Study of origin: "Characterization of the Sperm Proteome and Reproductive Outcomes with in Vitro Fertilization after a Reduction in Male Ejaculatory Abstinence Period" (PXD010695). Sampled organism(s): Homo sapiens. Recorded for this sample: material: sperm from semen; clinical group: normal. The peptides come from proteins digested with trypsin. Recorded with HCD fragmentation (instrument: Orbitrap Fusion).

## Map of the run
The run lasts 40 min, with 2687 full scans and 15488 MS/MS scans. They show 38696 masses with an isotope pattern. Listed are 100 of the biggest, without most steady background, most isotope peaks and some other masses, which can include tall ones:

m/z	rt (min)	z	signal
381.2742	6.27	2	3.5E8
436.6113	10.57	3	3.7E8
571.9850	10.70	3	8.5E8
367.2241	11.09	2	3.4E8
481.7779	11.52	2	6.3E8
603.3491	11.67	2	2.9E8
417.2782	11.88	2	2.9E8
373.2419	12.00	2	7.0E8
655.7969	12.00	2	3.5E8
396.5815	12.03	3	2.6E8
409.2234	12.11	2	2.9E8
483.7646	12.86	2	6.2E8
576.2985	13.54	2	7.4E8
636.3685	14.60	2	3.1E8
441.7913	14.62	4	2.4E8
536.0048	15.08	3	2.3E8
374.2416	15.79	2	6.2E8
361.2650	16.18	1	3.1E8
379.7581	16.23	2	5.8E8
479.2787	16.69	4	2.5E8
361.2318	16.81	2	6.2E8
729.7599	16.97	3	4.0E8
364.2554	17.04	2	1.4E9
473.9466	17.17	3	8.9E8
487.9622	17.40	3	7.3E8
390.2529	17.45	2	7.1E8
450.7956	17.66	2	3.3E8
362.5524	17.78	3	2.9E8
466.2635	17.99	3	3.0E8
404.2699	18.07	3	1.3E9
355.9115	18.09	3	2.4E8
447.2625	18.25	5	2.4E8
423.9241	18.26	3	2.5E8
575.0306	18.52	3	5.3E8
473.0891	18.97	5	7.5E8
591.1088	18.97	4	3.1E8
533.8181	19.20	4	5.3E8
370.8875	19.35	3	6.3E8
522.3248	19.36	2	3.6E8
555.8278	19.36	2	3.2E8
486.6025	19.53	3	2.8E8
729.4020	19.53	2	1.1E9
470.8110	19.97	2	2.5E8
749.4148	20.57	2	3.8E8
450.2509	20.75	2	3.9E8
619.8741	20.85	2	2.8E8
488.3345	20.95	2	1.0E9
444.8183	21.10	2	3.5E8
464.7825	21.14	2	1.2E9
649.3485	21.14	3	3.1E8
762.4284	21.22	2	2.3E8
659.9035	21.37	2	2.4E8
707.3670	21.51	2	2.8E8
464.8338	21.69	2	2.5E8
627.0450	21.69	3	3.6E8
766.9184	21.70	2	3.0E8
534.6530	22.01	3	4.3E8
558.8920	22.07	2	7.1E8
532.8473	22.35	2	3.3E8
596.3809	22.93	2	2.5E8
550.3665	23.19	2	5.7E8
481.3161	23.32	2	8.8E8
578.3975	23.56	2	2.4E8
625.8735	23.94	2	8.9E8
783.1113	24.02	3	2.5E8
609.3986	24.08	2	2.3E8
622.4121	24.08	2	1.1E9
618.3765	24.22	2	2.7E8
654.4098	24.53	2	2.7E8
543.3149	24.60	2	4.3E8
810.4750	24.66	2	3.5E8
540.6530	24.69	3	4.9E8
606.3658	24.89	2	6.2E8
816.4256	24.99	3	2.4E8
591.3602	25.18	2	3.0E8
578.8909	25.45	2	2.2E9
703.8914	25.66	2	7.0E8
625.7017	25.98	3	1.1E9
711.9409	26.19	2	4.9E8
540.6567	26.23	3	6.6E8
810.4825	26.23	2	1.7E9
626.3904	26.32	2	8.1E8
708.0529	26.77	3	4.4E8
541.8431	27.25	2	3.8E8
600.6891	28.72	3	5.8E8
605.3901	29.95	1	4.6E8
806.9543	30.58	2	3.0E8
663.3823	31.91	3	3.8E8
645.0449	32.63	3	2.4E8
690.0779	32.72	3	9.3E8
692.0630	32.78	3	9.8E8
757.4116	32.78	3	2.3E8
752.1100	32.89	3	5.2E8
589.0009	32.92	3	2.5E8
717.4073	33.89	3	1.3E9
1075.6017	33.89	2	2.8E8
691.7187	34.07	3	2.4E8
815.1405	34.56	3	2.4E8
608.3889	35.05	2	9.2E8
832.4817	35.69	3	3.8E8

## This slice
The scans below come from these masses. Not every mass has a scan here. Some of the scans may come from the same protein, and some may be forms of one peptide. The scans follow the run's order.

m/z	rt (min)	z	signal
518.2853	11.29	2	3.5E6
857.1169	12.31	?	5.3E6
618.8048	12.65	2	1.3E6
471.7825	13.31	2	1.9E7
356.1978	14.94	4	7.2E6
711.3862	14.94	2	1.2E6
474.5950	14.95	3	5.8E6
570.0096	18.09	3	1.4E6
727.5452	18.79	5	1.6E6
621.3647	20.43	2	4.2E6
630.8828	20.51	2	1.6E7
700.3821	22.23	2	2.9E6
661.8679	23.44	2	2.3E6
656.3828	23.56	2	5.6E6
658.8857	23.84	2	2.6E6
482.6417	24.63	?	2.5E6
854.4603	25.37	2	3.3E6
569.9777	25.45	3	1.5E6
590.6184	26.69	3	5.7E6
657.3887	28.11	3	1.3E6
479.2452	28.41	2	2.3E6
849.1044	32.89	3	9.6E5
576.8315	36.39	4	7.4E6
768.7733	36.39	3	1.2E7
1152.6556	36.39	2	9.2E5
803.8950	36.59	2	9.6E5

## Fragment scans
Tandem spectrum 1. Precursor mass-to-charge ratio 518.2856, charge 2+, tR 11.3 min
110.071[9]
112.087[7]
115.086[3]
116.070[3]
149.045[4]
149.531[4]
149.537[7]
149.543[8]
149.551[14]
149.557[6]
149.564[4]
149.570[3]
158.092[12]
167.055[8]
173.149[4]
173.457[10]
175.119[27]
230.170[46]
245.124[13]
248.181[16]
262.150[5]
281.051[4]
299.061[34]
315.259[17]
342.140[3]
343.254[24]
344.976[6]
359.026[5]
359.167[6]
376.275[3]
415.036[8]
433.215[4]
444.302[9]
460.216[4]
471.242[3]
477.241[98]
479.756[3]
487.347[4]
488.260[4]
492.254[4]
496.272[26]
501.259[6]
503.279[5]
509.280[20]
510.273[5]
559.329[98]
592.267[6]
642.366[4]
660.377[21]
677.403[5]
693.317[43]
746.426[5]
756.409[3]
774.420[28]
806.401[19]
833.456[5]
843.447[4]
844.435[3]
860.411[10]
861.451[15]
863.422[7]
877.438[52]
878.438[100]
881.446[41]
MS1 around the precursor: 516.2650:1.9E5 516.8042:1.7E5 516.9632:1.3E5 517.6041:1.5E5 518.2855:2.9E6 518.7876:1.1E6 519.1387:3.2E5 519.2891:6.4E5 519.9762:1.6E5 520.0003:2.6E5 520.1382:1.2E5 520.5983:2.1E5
What it could be:
#1 [TMT6plex]-ITDTNSR - 99%
Fragment ions: imm. R-NH3 = 112.087, y1-NH3 = 158.092, y1 = 175.119, whole tag = 230.170, y2-NH3 = 245.124, y2 = 262.150, a1 = 315.259, b1 = 343.254, y3-NH3 = 359.167, b2 = 444.302, y4-NH3 = 460.216, y4 = 477.241, precursor-H2O²⁺ = 509.280, b3 = 559.329, y5 = 592.267, b4-H2O = 642.366, b4 = 660.377, y6 = 693.317, a5 = 746.426, b5-H2O = 756.409, b5 = 774.420, a6 = 833.456, b6-H2O = 843.447, b6 = 861.451

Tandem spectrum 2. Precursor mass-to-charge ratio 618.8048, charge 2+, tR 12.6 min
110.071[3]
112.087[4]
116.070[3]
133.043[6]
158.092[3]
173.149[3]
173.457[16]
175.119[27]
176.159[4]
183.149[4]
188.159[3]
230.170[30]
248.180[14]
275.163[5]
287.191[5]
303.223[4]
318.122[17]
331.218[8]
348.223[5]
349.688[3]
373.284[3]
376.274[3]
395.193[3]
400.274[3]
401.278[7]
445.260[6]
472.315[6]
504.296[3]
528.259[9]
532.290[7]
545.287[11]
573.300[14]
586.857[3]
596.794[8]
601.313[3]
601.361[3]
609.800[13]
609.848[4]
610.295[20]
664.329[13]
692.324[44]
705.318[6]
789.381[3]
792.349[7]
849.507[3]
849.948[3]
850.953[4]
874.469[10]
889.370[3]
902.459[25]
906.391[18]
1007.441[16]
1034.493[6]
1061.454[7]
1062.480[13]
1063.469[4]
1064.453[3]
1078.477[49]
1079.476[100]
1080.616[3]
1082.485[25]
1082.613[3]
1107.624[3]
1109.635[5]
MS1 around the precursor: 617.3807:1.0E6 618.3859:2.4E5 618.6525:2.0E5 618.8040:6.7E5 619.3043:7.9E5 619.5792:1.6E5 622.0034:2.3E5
What it could be:
#1 [TMT6plex]-TNSC[Carbamidomethyl]PLC[Carbamidomethyl]R - 99%
Fragment ions: imm. R-NH3 = 112.087, imm. C(cam) = 133.043, y1-NH3 = 158.092, y1 = 175.119, whole tag = 230.170, a1 = 303.223, y2-NH3 = 318.122, b1 = 331.218, b2 = 445.260, a3 = 504.296, y4-NH3 = 528.259, b3 = 532.290, y4 = 545.287, precursor-H2O²⁺ = 609.800, precursor-NH3²⁺ = 610.295, a4 = 664.329, b4 = 692.324, y5 = 705.318, b5 = 789.381, y6 = 792.349, a6 = 874.469, y7-NH3 = 889.370, b6 = 902.459, y7 = 906.391

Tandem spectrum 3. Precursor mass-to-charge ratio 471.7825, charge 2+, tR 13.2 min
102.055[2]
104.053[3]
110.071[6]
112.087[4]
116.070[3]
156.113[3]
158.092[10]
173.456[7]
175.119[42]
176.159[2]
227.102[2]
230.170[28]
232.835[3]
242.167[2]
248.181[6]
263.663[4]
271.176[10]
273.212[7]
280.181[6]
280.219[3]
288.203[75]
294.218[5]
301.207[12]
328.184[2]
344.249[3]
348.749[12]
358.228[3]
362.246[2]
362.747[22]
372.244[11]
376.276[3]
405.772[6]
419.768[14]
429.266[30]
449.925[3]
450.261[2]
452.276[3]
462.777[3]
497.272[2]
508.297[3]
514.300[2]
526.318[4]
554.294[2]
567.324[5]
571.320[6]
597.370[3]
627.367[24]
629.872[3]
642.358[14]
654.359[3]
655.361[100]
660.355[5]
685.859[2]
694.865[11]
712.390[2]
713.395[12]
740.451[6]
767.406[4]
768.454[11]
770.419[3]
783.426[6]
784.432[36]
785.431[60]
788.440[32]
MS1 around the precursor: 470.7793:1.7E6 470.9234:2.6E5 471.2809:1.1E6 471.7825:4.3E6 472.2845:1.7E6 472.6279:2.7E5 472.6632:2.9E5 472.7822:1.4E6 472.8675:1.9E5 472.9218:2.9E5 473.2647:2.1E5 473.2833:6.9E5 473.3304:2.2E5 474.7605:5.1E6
What it could be:
#1 [TMT6plex]-AAGPELR - 99%
Fragment ions: imm. E = 102.055, imm. R-NH3 = 112.087, y1-NH3 = 158.092, y1 = 175.119, PE internal = 227.102, whole tag = 230.170, y2-NH3 = 271.176, a1 = 273.212, y2 = 288.203, b1 = 301.207, a2 = 344.249, b2 = 372.244, b3 = 429.266, precursor-H2O²⁺ = 462.777, y4-NH3 = 497.272, y4 = 514.300, b4 = 526.318, y5-NH3 = 554.294, y5 = 571.320, a5 = 627.367, y6 = 642.358, b5 = 655.361

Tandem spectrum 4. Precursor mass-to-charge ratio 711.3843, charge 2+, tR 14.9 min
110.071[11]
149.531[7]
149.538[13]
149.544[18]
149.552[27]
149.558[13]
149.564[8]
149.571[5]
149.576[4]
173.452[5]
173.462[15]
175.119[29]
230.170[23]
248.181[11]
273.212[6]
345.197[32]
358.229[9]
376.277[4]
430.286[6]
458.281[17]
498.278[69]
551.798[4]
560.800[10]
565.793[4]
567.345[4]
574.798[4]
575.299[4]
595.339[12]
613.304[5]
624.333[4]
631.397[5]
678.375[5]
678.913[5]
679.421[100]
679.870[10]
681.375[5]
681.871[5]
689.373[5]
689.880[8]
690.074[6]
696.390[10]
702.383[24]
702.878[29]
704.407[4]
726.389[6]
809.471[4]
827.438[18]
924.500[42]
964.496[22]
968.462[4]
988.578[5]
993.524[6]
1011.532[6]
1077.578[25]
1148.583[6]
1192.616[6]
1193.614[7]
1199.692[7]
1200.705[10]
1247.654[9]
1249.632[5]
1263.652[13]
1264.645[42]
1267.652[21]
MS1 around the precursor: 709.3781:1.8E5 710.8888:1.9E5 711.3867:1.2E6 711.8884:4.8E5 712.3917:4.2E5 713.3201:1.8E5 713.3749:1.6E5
What it could be:
#1 [TMT6plex]-DLHTLDSHVR - 90%
Fragment ions: imm. H = 110.071, y1 = 175.119, whole tag = 230.170, b1 = 345.197, a2 = 430.286, b2 = 458.281, y4 = 498.278, b8-H2O²⁺ = 565.793, a3 = 567.345, b8²⁺ = 574.798, b8²⁺+i = 575.299, b3 = 595.339, y5 = 613.304, b9²⁺ = 624.333, b4-H2O = 678.375, b4 = 696.390, precursor-H2O²⁺ = 702.383, precursor-NH3²⁺ = 702.878, y6 = 726.389, b5 = 809.471, y7 = 827.438, b6 = 924.500, y8 = 964.496, b7-H2O = 993.524, b7 = 1011.532, y9 = 1077.578, b8 = 1148.583, b9 = 1247.654

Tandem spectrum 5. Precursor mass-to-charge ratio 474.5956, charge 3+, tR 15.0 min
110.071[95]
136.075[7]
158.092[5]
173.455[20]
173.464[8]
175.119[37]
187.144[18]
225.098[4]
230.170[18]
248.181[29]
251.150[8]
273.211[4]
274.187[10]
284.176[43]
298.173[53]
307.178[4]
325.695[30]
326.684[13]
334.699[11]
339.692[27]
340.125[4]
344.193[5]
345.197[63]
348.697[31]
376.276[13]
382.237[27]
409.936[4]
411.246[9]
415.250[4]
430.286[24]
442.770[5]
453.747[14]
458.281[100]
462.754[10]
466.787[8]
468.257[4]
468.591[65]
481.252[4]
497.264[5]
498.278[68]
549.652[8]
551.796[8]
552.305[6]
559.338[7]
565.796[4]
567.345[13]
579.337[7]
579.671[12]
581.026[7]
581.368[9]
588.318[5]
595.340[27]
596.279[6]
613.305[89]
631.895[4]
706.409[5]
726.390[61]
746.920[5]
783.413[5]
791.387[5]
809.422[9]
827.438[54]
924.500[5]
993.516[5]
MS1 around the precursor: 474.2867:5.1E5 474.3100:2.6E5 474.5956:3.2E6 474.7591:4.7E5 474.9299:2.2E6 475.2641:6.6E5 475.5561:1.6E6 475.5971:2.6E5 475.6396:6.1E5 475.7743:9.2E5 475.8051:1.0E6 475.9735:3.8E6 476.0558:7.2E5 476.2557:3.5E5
The same neutral mass as scan 4, in a different charge state and at about the same time. The peaks in common include scan 4's b2, b3, b6, y1, y4, y5, y6 and y7.
What it could be:
#1 [TMT6plex]-DLHTLDSHVR - 99%
Fragment ions: imm. H = 110.071, y1-NH3 = 158.092, y1 = 175.119, SH internal = 225.098, whole tag = 230.170, LH internal = 251.150, y2 = 274.187, b3²⁺ = 298.173, b4-H2O²⁺ = 339.692, DSH internal = 340.125, b1 = 345.197, b4²⁺ = 348.697, y3 = 411.246, a2 = 430.286, b6-H2O²⁺ = 453.747, b2 = 458.281, b6²⁺ = 462.754, precursor-H2O³⁺ = 468.591, y4-NH3 = 481.252, b7-H2O²⁺ = 497.264, y4 = 498.278, b8-H2O²⁺ = 565.796, a3 = 567.345, b3 = 595.340, y5-NH3 = 596.279, y5 = 613.305, y6 = 726.390, y7-H2O = 809.422, y7 = 827.438, b6 = 924.500, b7-H2O = 993.516

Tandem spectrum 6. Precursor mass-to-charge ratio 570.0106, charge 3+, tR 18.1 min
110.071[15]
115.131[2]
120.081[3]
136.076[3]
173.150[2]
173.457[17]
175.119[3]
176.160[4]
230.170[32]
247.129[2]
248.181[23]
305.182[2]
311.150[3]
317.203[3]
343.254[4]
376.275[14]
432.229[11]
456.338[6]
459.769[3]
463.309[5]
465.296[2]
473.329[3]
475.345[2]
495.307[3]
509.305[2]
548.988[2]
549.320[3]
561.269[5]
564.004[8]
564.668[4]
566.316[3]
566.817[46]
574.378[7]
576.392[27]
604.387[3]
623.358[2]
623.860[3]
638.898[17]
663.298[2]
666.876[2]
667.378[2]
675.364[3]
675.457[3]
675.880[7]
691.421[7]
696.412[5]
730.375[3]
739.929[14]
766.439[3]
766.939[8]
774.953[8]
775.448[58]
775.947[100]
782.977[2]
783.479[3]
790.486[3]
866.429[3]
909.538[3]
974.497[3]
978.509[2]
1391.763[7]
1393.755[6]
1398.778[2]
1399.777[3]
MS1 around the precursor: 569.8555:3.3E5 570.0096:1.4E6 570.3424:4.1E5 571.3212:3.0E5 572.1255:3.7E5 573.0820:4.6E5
What it could be:
#1 [TMT6plex]-SDEK[TMT6plex]VDLSK[TMT6plex] - 99%
Fragment ions: whole tag = 230.170, b1 = 317.203, y1 = 376.275, b2 = 432.229, b4²⁺ = 459.769, y2 = 463.309, b5²⁺ = 509.305, b3 = 561.269, precursor-H2O³⁺ = 564.004, b6²⁺ = 566.817, y6²⁺ = 574.378, y3 = 576.392, b7²⁺ = 623.358, b7²⁺+i = 623.860, y7²⁺ = 638.898, b8²⁺ = 666.876, b8²⁺+i = 667.378, y4 = 691.421, y8²⁺ = 696.412, y5 = 790.486

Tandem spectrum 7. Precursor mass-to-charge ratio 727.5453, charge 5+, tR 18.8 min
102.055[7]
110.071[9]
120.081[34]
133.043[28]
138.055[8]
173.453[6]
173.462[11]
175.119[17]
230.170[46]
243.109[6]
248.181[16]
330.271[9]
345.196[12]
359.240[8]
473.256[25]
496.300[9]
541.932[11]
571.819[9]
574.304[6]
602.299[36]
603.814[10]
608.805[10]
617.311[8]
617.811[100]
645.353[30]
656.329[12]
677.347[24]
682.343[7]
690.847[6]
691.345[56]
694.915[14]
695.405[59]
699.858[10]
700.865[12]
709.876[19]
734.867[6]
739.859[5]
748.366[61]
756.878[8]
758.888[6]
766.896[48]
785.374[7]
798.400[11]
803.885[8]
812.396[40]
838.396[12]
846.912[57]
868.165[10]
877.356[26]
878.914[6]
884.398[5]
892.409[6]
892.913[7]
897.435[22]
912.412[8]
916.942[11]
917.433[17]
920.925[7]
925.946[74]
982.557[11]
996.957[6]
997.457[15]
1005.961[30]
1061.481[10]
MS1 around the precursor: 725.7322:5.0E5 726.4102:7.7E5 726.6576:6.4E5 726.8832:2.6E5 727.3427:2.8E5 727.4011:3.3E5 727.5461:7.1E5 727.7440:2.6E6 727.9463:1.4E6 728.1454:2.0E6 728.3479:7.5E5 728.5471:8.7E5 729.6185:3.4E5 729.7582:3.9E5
What it could be:
#1 [TMT6plex]-DQEC[Carbamidomethyl]DK[TMT6plex]FNQC[Carbamidomethyl]GTC[Carbamidomethyl]NEFK[TMT6plex]EC[Carbamidomethyl]HAIR - 99%
Fragment ions: imm. E = 102.055, imm. H = 110.071, imm. F = 120.081, imm. C(cam) = 133.043, y1 = 175.119, whole tag = 230.170, NQ internal = 243.109, b1 = 345.196, y3 = 359.240, b2 = 473.256, y4 = 496.300, y7²⁺ = 571.819, a3 = 574.304, b3 = 602.299, b6-H2O²⁺ = 608.805, b6²⁺ = 617.811, y8²⁺ = 645.353, y5 = 656.329, b7-H2O²⁺ = 682.343, b7²⁺ = 691.345, y9-H2O²⁺ = 700.865, y9²⁺ = 709.876, b8-NH3²⁺ = 739.859, b8²⁺ = 748.366, y10²⁺ = 766.896, y6 = 785.374, b9-NH3²⁺ = 803.885, b9²⁺ = 812.396, y11-NH3²⁺ = 838.396, y11²⁺ = 846.912, b5 = 877.356, b10²⁺ = 892.409, b10²⁺+i = 892.913, y12²⁺ = 897.435, b11-NH3²⁺ = 912.412, y13-H2O²⁺ = 916.942, y13-NH3²⁺ = 917.433, b11²⁺ = 920.925, y13²⁺ = 925.946, y14-H2O²⁺ = 996.957, y14-NH3²⁺ = 997.457, y14²⁺ = 1005.961, y15-NH3²⁺ = 1061.481

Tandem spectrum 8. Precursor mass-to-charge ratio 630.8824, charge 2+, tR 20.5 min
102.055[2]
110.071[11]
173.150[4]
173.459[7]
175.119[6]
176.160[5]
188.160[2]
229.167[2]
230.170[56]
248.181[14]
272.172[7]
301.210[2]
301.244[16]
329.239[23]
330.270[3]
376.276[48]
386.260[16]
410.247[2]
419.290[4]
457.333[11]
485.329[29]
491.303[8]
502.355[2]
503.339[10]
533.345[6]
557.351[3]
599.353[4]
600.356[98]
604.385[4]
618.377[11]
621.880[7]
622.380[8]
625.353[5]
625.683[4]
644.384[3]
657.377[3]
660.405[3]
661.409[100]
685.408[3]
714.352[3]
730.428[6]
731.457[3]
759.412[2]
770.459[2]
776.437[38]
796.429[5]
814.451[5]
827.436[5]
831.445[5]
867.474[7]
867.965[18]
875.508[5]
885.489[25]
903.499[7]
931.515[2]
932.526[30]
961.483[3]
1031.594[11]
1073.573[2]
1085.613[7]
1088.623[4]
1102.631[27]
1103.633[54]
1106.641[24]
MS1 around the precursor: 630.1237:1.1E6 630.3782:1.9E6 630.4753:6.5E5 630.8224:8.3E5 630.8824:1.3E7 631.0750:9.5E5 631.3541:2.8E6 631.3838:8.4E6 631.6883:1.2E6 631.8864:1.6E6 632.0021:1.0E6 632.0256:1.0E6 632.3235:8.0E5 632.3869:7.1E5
What it could be:
#1 [TMT6plex]-VGVN[Deamidated]GLDK[TMT6plex] - 99%
Fragment ions: whole tag = 230.170, a1 = 301.244, b1 = 329.239, y1 = 376.276, b2 = 386.260, a3 = 457.333, b3 = 485.329, y2 = 491.303, b4 = 600.356, y3 = 604.385, precursor-H2O²⁺ = 621.880, precursor-H2O²⁺+i = 622.380, y4-NH3 = 644.384, b5 = 657.377, y4 = 661.409, y5-NH3 = 759.412, b6 = 770.459, y5 = 776.437, b7-H2O = 867.474, y6 = 875.508, b7 = 885.489, y7 = 932.526

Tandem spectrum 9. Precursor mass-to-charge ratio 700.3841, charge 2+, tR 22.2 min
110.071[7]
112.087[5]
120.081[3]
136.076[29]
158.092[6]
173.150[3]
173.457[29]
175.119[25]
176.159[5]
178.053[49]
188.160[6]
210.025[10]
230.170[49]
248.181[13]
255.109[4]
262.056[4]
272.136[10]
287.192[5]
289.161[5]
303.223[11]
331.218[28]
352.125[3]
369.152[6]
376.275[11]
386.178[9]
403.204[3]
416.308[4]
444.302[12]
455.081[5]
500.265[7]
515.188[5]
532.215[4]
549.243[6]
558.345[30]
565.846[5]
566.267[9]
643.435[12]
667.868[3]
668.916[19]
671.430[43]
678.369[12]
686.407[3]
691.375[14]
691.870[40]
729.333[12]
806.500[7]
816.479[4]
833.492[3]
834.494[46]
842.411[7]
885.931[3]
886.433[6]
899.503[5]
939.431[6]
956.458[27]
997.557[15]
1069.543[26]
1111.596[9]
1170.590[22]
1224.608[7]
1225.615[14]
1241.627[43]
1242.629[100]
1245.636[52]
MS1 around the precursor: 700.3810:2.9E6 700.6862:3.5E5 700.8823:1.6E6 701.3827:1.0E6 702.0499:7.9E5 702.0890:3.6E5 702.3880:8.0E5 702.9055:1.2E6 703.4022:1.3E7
What it could be:
#1 [TMT6plex]-TINLYYNNR - 99%
Fragment ions: imm. R-NH3 = 112.087, imm. Y = 136.076, y1-NH3 = 158.092, y1 = 175.119, whole tag = 230.170, y2-NH3 = 272.136, y2 = 289.161, a1 = 303.223, b1 = 331.218, y3-NH3 = 386.178, y3 = 403.204, a2 = 416.308, b2 = 444.302, y4-NH3 = 549.243, b3 = 558.345, y4 = 566.267, a4 = 643.435, b4 = 671.430, precursor-H2O²⁺ = 691.375, precursor-NH3²⁺ = 691.870, y5 = 729.333, a5 = 806.500, b5-H2O = 816.479, b5 = 834.494, y6 = 842.411, y7-NH3 = 939.431, y7 = 956.458, b6 = 997.557, y8 = 1069.543, b7 = 1111.596

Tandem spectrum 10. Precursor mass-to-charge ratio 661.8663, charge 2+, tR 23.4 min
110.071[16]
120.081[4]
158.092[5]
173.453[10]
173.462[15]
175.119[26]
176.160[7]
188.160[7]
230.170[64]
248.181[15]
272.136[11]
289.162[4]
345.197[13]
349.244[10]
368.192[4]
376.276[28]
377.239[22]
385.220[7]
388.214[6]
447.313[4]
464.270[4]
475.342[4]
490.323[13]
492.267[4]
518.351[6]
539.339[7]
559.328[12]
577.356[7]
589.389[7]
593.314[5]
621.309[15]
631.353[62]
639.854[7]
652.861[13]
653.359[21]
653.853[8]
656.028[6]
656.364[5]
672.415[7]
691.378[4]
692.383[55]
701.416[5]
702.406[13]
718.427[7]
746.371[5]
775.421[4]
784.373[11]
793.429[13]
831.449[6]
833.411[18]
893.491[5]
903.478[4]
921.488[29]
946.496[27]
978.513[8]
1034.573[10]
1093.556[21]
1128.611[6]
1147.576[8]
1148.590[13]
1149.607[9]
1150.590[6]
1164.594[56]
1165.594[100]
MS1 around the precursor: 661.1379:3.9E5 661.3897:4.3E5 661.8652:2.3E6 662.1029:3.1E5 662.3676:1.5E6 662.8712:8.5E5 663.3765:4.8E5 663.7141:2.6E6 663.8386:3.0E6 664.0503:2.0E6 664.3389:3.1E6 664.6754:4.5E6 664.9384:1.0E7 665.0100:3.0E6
What it could be:
#1 [TMT6plex]-FLSDTQLNR - 99%
Fragment ions: imm. F = 120.081, y1-NH3 = 158.092, y1 = 175.119, whole tag = 230.170, y2-NH3 = 272.136, y2 = 289.162, a1 = 349.244, b1 = 377.239, y3-NH3 = 385.220, b2 = 490.323, b3 = 577.356, y5 = 631.353, precursor-H2O²⁺ = 652.861, precursor-NH3²⁺ = 653.359, b4 = 692.383, b5-H2O = 775.421, b5 = 793.429, y7 = 833.411, a6 = 893.491, b6-H2O = 903.478, b6 = 921.488, y8 = 946.496, b7 = 1034.573
Further peaks fit a co-eluting peptide: [TMT6plex]-LTDIINNDHENVK[TMT6plex] (3+), giving y1 = 376.276, y2 = 475.342, b3 = 559.328, y3 = 589.389, b4 = 672.415, y4 = 718.427, b8 = 1128.611

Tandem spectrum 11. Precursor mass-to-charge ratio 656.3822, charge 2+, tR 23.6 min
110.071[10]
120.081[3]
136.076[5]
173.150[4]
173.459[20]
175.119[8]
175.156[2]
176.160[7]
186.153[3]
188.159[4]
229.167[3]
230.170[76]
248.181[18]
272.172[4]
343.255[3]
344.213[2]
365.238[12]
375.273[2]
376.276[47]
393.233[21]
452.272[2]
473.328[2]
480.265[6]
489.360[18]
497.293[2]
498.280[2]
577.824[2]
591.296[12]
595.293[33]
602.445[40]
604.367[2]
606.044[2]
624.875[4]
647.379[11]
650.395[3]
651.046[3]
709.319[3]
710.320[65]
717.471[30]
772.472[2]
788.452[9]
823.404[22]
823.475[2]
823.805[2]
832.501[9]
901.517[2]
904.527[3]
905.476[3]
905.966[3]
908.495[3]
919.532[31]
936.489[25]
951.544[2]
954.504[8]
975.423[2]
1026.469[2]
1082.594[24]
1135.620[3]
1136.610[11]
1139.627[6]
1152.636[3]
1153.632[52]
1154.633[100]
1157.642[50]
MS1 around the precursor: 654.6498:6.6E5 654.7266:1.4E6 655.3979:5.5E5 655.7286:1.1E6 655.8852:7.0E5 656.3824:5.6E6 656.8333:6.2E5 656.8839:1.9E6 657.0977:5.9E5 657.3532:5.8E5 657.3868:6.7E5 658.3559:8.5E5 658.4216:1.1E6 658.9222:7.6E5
What it could be:
#1 [TMT6plex]-YSDDLLK[TMT6plex] - 99%
Fragment ions: imm. Y = 136.076, whole tag = 230.170, a1 = 365.238, y1 = 376.276, b1 = 393.233, a2 = 452.272, b2 = 480.265, y2 = 489.360, b3 = 595.293, y3 = 602.445, precursor-H2O²⁺ = 647.379, b4 = 710.320, y4 = 717.471, b5 = 823.404, y5 = 832.501, y6-H2O = 901.517, a6 = 908.495, y6 = 919.532, b6 = 936.489

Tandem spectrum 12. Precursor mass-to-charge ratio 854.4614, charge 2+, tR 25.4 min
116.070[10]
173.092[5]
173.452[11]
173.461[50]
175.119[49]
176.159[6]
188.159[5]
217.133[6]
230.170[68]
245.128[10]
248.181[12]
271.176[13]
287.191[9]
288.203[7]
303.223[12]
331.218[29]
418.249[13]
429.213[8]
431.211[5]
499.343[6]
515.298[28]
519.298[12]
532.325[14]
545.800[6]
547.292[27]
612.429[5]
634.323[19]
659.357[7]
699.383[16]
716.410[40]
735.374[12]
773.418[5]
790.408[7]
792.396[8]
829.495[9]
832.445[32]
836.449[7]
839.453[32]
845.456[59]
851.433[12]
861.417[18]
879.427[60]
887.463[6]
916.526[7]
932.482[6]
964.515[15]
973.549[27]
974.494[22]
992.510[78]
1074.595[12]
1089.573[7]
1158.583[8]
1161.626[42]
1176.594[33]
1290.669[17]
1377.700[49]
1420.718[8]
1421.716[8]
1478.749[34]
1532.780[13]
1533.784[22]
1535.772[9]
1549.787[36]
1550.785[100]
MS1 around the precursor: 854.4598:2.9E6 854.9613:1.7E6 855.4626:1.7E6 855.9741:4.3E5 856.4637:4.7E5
What it could be:
#1 [TMT6plex]-TSESTGSLPSPFLR - 99%
Fragment ions: y1 = 175.119, PF-CO internal = 217.133, whole tag = 230.170, PF internal = 245.128, y2-NH3 = 271.176, y2 = 288.203, a1 = 303.223, b1 = 331.218, b2 = 418.249, PSPF internal = 429.213, y4-NH3 = 515.298, a3 = 519.298, y4 = 532.325, b3 = 547.292, b4 = 634.323, y6-NH3 = 699.383, y6 = 716.410, b5 = 735.374, b6 = 792.396, y7 = 829.495, precursor-H2O²⁺ = 845.456, a7 = 851.433, b7-H2O = 861.417, b7 = 879.427, y8 = 916.526, a8 = 964.515, y9 = 973.549, b8-H2O = 974.494, b8 = 992.510, y10 = 1074.595, b9 = 1089.573, b10-H2O = 1158.583, y11 = 1161.626, b10 = 1176.594, y12 = 1290.669, y13 = 1377.700, b12 = 1420.718, b12+i = 1421.716

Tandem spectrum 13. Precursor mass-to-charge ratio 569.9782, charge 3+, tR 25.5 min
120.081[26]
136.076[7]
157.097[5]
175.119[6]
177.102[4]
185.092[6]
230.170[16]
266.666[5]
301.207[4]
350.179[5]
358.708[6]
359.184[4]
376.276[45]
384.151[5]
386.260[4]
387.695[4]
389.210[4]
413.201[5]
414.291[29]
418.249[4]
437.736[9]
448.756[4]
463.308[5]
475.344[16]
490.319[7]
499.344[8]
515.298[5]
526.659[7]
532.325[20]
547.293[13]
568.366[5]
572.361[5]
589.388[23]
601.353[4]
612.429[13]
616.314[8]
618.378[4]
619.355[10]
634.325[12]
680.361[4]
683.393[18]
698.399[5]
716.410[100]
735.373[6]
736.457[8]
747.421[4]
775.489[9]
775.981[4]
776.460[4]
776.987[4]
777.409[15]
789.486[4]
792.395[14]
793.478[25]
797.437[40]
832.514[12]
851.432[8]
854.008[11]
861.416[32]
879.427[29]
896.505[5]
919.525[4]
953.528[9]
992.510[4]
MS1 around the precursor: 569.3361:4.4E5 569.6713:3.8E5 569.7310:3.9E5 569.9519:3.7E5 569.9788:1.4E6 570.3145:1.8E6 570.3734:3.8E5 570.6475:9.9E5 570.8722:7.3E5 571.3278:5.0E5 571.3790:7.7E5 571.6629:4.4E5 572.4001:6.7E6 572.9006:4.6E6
Same neutral mass as scan 12, in a different charge state and at about the same time. The peaks in common include that scan's b4, b5, b6, b7, b8, y1, y4 and y6.
What it could be:
#1 [TMT6plex]-TSESTGSLPSPFLR - 99%
Fragment ions: imm. F = 120.081, PS-CO internal = 157.097, y1 = 175.119, PS internal = 185.092, whole tag = 230.170, y4²⁺ = 266.666, y6²⁺ = 358.708, b2 = 418.249, y4-NH3 = 515.298, y4 = 532.325, b3 = 547.293, b4-H2O = 616.314, y5 = 619.355, b4 = 634.325, y6-H2O = 698.399, y6 = 716.410, b5 = 735.373, b6 = 792.395, a7 = 851.432, b7-H2O = 861.416, b7 = 879.427, b8 = 992.510

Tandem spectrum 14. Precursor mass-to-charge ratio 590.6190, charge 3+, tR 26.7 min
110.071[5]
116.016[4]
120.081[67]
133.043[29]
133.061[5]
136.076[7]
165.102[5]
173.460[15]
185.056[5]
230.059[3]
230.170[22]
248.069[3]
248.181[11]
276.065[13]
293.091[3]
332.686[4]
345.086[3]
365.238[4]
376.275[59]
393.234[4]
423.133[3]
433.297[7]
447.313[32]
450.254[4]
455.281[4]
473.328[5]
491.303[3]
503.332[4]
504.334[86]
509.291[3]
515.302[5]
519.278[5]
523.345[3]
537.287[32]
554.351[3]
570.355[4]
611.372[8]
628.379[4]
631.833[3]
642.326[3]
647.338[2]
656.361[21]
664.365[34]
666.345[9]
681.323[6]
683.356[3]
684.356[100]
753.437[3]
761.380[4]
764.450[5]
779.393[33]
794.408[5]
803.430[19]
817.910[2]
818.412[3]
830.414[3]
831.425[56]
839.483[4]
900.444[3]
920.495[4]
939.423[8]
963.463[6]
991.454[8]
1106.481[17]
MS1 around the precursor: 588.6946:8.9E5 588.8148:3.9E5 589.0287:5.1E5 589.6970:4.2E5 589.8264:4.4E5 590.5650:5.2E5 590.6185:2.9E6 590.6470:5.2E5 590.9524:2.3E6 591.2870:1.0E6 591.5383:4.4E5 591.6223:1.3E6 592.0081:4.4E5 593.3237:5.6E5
What it could be:
#1 [TMT6plex]-YGSFFC[Carbamidomethyl]DC[Carbamidomethyl]GAK[TMT6plex] - 99%
Fragment ions: imm. F = 120.081, imm. C(cam) = 133.043, imm. Y = 136.076, whole tag = 230.170, C[Carbamidomethyl]D-CO internal = 248.069, C[Carbamidomethyl]D internal = 276.065, y4²⁺ = 332.686, a1 = 365.238, y1 = 376.275, b1 = 393.234, FC[Carbamidomethyl]D internal = 423.133, y2 = 447.313, b2 = 450.254, y3 = 504.334, a3 = 509.291, b3-H2O = 519.278, b3 = 537.287, y4-NH3 = 647.338, a4 = 656.361, y4 = 664.365, b4-H2O = 666.345, b4 = 684.356, y5-H2O = 761.380, y5 = 779.393, a5 = 803.430, b5 = 831.425, y6 = 939.423, a6 = 963.463, b6 = 991.454, b7 = 1106.481

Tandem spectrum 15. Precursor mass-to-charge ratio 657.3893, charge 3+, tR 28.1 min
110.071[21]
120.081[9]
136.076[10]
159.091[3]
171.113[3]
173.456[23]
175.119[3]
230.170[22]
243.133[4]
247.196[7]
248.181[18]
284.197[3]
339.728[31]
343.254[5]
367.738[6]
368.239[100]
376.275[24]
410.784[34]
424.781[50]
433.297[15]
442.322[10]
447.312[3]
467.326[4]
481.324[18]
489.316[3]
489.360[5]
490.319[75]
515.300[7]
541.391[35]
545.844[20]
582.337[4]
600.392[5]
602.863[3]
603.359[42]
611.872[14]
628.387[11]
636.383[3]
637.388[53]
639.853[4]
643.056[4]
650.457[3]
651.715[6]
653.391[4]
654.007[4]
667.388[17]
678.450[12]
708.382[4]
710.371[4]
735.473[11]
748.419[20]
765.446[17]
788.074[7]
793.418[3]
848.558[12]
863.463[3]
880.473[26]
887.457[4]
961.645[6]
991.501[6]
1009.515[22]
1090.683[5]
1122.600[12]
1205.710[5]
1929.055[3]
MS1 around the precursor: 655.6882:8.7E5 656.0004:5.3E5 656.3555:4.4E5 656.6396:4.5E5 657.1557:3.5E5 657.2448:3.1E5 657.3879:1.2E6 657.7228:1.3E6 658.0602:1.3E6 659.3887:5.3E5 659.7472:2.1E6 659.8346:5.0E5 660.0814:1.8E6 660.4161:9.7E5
What it could be:
#1 [TMT6plex]-LVVHGLLEDQFGGK[TMT6plex] - 99%
Fragment ions: imm. H = 110.071, imm. F = 120.081, GL internal = 171.113, whole tag = 230.170, LE internal = 243.133, GLL internal = 284.197, b4²⁺ = 339.728, b1 = 343.254, b5²⁺ = 368.239, y1 = 376.275, b6²⁺ = 424.781, y2 = 433.297, b2 = 442.322, b7²⁺ = 481.324, y3 = 490.319, b3 = 541.391, b8²⁺ = 545.844, b9²⁺ = 603.359, y4 = 637.388, a4 = 650.457, precursor-NH3³⁺ = 651.715, b10²⁺ = 667.388, b4 = 678.450, b5 = 735.473, y5-NH3 = 748.419, y5 = 765.446, b6 = 848.558, y6 = 880.473, b7 = 961.645, y7-H2O = 991.501, y7 = 1009.515, b8 = 1090.683, y8 = 1122.600, b9 = 1205.710

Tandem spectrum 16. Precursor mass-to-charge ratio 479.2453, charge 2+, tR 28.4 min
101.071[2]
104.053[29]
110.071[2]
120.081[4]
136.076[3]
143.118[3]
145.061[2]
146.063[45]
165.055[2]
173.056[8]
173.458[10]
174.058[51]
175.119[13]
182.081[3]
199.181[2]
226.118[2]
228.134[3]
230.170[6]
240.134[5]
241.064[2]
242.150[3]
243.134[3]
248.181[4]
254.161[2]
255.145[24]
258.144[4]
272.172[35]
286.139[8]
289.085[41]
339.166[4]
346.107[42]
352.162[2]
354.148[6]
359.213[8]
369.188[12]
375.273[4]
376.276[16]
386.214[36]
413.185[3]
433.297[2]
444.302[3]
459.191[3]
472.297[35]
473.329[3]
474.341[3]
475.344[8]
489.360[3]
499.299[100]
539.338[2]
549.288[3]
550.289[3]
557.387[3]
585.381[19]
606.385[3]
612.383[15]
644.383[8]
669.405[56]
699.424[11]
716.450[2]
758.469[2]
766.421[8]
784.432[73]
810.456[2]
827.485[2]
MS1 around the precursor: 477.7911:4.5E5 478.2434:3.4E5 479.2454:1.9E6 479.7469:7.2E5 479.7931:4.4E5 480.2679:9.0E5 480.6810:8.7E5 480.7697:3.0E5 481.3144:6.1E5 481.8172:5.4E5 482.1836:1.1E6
What it could be:
#1 [Acetyl]-MDGLLNPR - 99%
Fragment ions: imm. M = 104.053, DG-CO internal = 145.061, a1 = 146.063, DG internal = 173.056, b1 = 174.058, y1 = 175.119, LN internal = 228.134, y2-H2O = 254.161, y2-NH3 = 255.145, y2 = 272.172, DGL internal = 286.139, b2 = 289.085, b3 = 346.107, y3-NH3 = 369.188, y3 = 386.214, b4 = 459.191, y4 = 499.299, y5 = 612.383, y6 = 669.405, y7-H2O = 766.421, y7 = 784.432

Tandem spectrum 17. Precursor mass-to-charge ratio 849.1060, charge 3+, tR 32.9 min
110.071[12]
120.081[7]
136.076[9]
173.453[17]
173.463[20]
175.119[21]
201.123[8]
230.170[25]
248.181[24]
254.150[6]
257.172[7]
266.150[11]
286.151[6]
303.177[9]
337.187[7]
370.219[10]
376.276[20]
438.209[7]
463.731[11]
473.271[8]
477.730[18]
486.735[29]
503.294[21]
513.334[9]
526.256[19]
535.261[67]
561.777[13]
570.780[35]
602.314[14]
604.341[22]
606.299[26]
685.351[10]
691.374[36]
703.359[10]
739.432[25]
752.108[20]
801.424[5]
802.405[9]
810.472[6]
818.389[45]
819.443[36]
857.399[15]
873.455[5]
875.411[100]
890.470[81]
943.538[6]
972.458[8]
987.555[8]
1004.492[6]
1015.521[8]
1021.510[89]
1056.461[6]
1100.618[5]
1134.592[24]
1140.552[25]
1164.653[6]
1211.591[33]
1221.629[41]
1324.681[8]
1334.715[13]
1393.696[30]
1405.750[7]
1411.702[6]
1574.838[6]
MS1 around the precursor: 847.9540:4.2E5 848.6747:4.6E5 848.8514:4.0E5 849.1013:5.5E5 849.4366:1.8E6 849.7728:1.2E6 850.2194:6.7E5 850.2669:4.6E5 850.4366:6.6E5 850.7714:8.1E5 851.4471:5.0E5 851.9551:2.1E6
What it could be:
#1 [TMT6plex]-GWETDGPPAALSIMAQSTSIQR - 99%
Fragment ions: y1 = 175.119, LS internal = 201.123, whole tag = 230.170, PPA internal = 266.150, y2-NH3 = 286.151, y2 = 303.177, y6-H2O²⁺ = 337.187, b2 = 473.271, y4 = 503.294, b3 = 602.314, y5 = 604.341, b4-H2O = 685.351, y6 = 691.374, b4 = 703.359, y7-H2O = 801.424, y7-NH3 = 802.405, b5 = 818.389, b6-H2O = 857.399, b6 = 875.411, y8 = 890.470, b7 = 972.458, y9-NH3 = 1004.492, y9 = 1021.510, y10 = 1134.592, b9 = 1140.552, b10 = 1211.591, y11 = 1221.629, b11 = 1324.681, y12 = 1334.715, b12-H2O = 1393.696, y13 = 1405.750, b12 = 1411.702

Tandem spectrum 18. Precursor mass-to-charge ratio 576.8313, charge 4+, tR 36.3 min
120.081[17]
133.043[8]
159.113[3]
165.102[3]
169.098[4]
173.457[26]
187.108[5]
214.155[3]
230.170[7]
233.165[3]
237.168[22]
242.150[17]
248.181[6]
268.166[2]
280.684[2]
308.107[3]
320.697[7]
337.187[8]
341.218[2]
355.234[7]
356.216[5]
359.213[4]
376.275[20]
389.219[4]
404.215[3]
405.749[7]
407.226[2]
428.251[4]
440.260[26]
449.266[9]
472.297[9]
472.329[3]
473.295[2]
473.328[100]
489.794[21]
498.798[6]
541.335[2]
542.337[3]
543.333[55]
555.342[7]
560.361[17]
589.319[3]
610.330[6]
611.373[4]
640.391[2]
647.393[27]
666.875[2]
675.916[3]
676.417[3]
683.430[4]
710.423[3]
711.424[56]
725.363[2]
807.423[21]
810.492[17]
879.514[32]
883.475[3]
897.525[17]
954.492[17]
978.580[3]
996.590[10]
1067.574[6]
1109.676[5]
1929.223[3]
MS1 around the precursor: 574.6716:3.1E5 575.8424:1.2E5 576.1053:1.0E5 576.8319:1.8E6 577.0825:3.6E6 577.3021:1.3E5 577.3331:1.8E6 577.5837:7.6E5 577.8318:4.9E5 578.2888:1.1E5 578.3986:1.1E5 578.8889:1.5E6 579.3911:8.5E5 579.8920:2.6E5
What it could be:
#1 [TMT6plex]-ELAPAVSVLQLFC[Carbamidomethyl]SSPK[TMT6plex] - 99%
Fragment ions: imm. F = 120.081, imm. C(cam) = 133.043, VS-CO internal = 159.113, AP internal = 169.098, VS internal = 187.108, LQ-CO internal = 214.155, whole tag = 230.170, y2²⁺ = 237.168, LQ internal = 242.150, PAV internal = 268.166, y3²⁺ = 280.684, FC[Carbamidomethyl] internal = 308.107, VLQ internal = 341.218, LQL internal = 355.234, b1 = 359.213, y1 = 376.275, QLF internal = 389.219, y5²⁺ = 404.215, SVLQ internal = 428.251, b2 = 472.297, y2 = 473.328, b3 = 543.333, y3 = 560.361, y8-H2O²⁺ = 589.319, b4 = 640.391, y4 = 647.393, a5 = 683.430, b5 = 711.424, y5 = 807.423, b6 = 810.492, b7-H2O = 879.514, b7 = 897.525, y6 = 954.492, b8-H2O = 978.580, b8 = 996.590, y7 = 1067.574, b9 = 1109.676

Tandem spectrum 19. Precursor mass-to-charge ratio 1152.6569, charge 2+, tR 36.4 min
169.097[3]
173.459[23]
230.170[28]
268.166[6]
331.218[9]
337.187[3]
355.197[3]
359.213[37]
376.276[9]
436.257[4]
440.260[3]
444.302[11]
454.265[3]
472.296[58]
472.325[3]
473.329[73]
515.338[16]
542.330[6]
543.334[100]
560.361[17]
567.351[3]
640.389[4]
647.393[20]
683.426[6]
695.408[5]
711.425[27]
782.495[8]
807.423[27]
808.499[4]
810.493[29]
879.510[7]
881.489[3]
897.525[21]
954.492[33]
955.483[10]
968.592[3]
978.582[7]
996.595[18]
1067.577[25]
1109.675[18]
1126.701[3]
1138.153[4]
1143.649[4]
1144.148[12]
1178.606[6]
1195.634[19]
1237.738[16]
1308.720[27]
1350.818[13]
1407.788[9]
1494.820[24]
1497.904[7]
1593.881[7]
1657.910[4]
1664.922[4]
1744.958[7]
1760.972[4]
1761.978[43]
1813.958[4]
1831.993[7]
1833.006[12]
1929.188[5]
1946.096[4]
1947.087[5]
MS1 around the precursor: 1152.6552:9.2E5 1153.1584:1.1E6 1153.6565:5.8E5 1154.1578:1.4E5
Same neutral mass as scan 18, in a different charge state and at about the same time. Recurring here: scan 18's b9, y1, y2, y3, y4, y5, y6 and y7.
What it could be:
#1 [TMT6plex]-ELAPAVSVLQLFC[Carbamidomethyl]SSPK[TMT6plex] - 99%
Fragment ions: AP internal = 169.097, whole tag = 230.170, PAV internal = 268.166, a1 = 331.218, PAVS internal = 355.197, b1 = 359.213, y1 = 376.276, a2 = 444.302, PAVSV internal = 454.265, b2 = 472.296, y2 = 473.329, a3 = 515.338, b3 = 543.334, y3 = 560.361, PAVSVL internal = 567.351, b4 = 640.389, y4 = 647.393, a5 = 683.426, b5 = 711.425, a6 = 782.495, y5 = 807.423, b6 = 810.493, b7-H2O = 879.510, y14²⁺ = 881.489, b7 = 897.525, y6 = 954.492, a8 = 968.592, b8-H2O = 978.582, b8 = 996.595, y7 = 1067.577, b9 = 1109.675, precursor-H2O²⁺ = 1143.649, precursor-NH3²⁺ = 1144.148, y8-NH3 = 1178.606, y8 = 1195.634, b10 = 1237.738, y9 = 1308.720, b11 = 1350.818, y10 = 1407.788, y11 = 1494.820, y12 = 1593.881, b13 = 1657.910, y13 = 1664.922, b14 = 1744.958, y14 = 1761.978, b15-H2O = 1813.958, b15 = 1831.993, y15 = 1833.006, y16 = 1946.096, y16+i = 1947.087

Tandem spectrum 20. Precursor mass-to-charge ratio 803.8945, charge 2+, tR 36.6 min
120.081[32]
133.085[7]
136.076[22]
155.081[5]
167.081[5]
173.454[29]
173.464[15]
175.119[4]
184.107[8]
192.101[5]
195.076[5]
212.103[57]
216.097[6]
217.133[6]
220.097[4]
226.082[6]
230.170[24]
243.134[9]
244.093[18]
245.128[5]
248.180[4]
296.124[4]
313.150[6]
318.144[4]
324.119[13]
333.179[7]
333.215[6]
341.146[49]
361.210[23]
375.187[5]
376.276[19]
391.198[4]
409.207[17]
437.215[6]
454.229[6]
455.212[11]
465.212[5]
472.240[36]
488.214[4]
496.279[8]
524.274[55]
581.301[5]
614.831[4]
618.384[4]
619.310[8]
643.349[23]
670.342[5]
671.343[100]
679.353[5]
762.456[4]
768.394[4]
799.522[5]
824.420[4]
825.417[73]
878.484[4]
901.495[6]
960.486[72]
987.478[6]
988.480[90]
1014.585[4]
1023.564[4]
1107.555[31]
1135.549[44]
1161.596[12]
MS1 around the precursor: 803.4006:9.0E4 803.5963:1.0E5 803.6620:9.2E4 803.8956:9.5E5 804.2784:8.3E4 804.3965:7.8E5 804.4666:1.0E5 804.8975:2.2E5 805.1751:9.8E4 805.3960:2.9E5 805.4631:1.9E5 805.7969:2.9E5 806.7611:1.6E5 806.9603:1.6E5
What it could be:
#1 [TMT6plex]-MYFPGYFPNEL - 99%
Fragment ions: imm. F = 120.081, imm. Y = 136.076, PG internal = 155.081, PN-CO internal = 184.107, PN internal = 212.103, NE-CO internal = 216.097, FP-CO internal = 217.133, NE-H2O internal = 226.082, whole tag = 230.170, y2-H2O = 243.134, NE internal = 244.093, FP internal = 245.128, PGY internal = 318.144, a1 = 333.215, PNE internal = 341.146, b1 = 361.210, y3 = 375.187, y4-H2O = 454.229, y4-NH3 = 455.212, YFPG internal = 465.212, y4 = 472.240, FPNE internal = 488.214, a2 = 496.279, b2 = 524.274, y5 = 619.310, a3 = 643.349, b3 = 671.343, b4 = 768.394, b5 = 825.417, a6 = 960.486, b6 = 988.480, a7 = 1107.555, b7 = 1135.549

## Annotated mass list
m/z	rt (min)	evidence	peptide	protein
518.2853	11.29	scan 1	[TMT6plex]-ITDTNSR	UBR4
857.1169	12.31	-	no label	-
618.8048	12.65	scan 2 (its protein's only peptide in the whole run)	[TMT6plex]-TNSC[Carbamidomethyl]PLC[Carbamidomethyl]R	RNF181 (rests on one peptide)
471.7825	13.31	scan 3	[TMT6plex]-AAGPELR	QNG1
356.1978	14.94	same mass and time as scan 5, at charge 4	[TMT6plex]-DLHTLDSHVR	UBR4
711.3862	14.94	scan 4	[TMT6plex]-DLHTLDSHVR	UBR4
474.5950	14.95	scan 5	[TMT6plex]-DLHTLDSHVR	UBR4
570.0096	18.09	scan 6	[TMT6plex]-SDEK[TMT6plex]VDLSK[TMT6plex]	MIOS
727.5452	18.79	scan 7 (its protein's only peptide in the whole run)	[TMT6plex]-DQEC[Carbamidomethyl]DK[TMT6plex]FNQC[Carbamidomethyl]GTC[Carbamidomethyl]NEFK[TMT6plex]EC[Carbamidomethyl]HAIR	CTSZ (rests on one peptide)
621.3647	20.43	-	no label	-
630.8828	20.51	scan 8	[TMT6plex]-VGVN[Deamidated]GLDK[TMT6plex]	OSTF1
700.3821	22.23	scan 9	[TMT6plex]-TINLYYNNR	UBR4
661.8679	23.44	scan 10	[TMT6plex]-FLSDTQLNR	MIOS
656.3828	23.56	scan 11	[TMT6plex]-YSDDLLK[TMT6plex]	QNG1
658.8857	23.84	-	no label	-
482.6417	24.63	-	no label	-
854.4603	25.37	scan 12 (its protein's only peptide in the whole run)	[TMT6plex]-TSESTGSLPSPFLR	PSMG1 (rests on one peptide)
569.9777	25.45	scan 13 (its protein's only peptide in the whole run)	[TMT6plex]-TSESTGSLPSPFLR	PSMG1 (rests on one peptide)
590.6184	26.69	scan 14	[TMT6plex]-YGSFFC[Carbamidomethyl]DC[Carbamidomethyl]GAK[TMT6plex]	UBR4
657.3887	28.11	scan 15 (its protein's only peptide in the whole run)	[TMT6plex]-LVVHGLLEDQFGGK[TMT6plex]	HERC1 (rests on one peptide)
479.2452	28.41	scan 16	[Acetyl]-MDGLLNPR	QNG1
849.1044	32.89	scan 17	[TMT6plex]-GWETDGPPAALSIMAQSTSIQR	UBR4
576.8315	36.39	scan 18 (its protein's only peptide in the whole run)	[TMT6plex]-ELAPAVSVLQLFC[Carbamidomethyl]SSPK[TMT6plex]	COPG1 (or a close relative) (rests on one peptide)
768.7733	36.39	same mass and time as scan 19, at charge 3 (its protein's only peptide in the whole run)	[TMT6plex]-ELAPAVSVLQLFC[Carbamidomethyl]SSPK[TMT6plex]	COPG1 (or a close relative) (rests on one peptide)
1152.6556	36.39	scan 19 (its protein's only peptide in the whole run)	[TMT6plex]-ELAPAVSVLQLFC[Carbamidomethyl]SSPK[TMT6plex]	COPG1 (or a close relative) (rests on one peptide)
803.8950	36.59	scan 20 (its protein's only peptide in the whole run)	[TMT6plex]-MYFPGYFPNEL	IZUMO4 (rests on one peptide)

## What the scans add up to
- Scans 1, 4, 5, 9, 14 and 17: 5 peptides of E3 ubiquitin-protein ligase UBR4 (UBR4, Q5T4S7). These scans cover residues 499-520, 1709-1719, 3174-3180, 3229-3238 and 3589-3597 of its 5183 residues.
- Scans 3, 11 and 16: 3 peptides of Queuosine 5'-phosphate N-glycosylase/hydrolase (QNG1, Q5T6V5). These scans cover residues 1-8, 39-45 and 254-260 of its 341 residues.
- Scans 6 and 10: 2 peptides of GATOR2 complex protein MIOS (MIOS, Q9NXC5). These scans cover residues 623-631 and 805-813 of its 875 residues.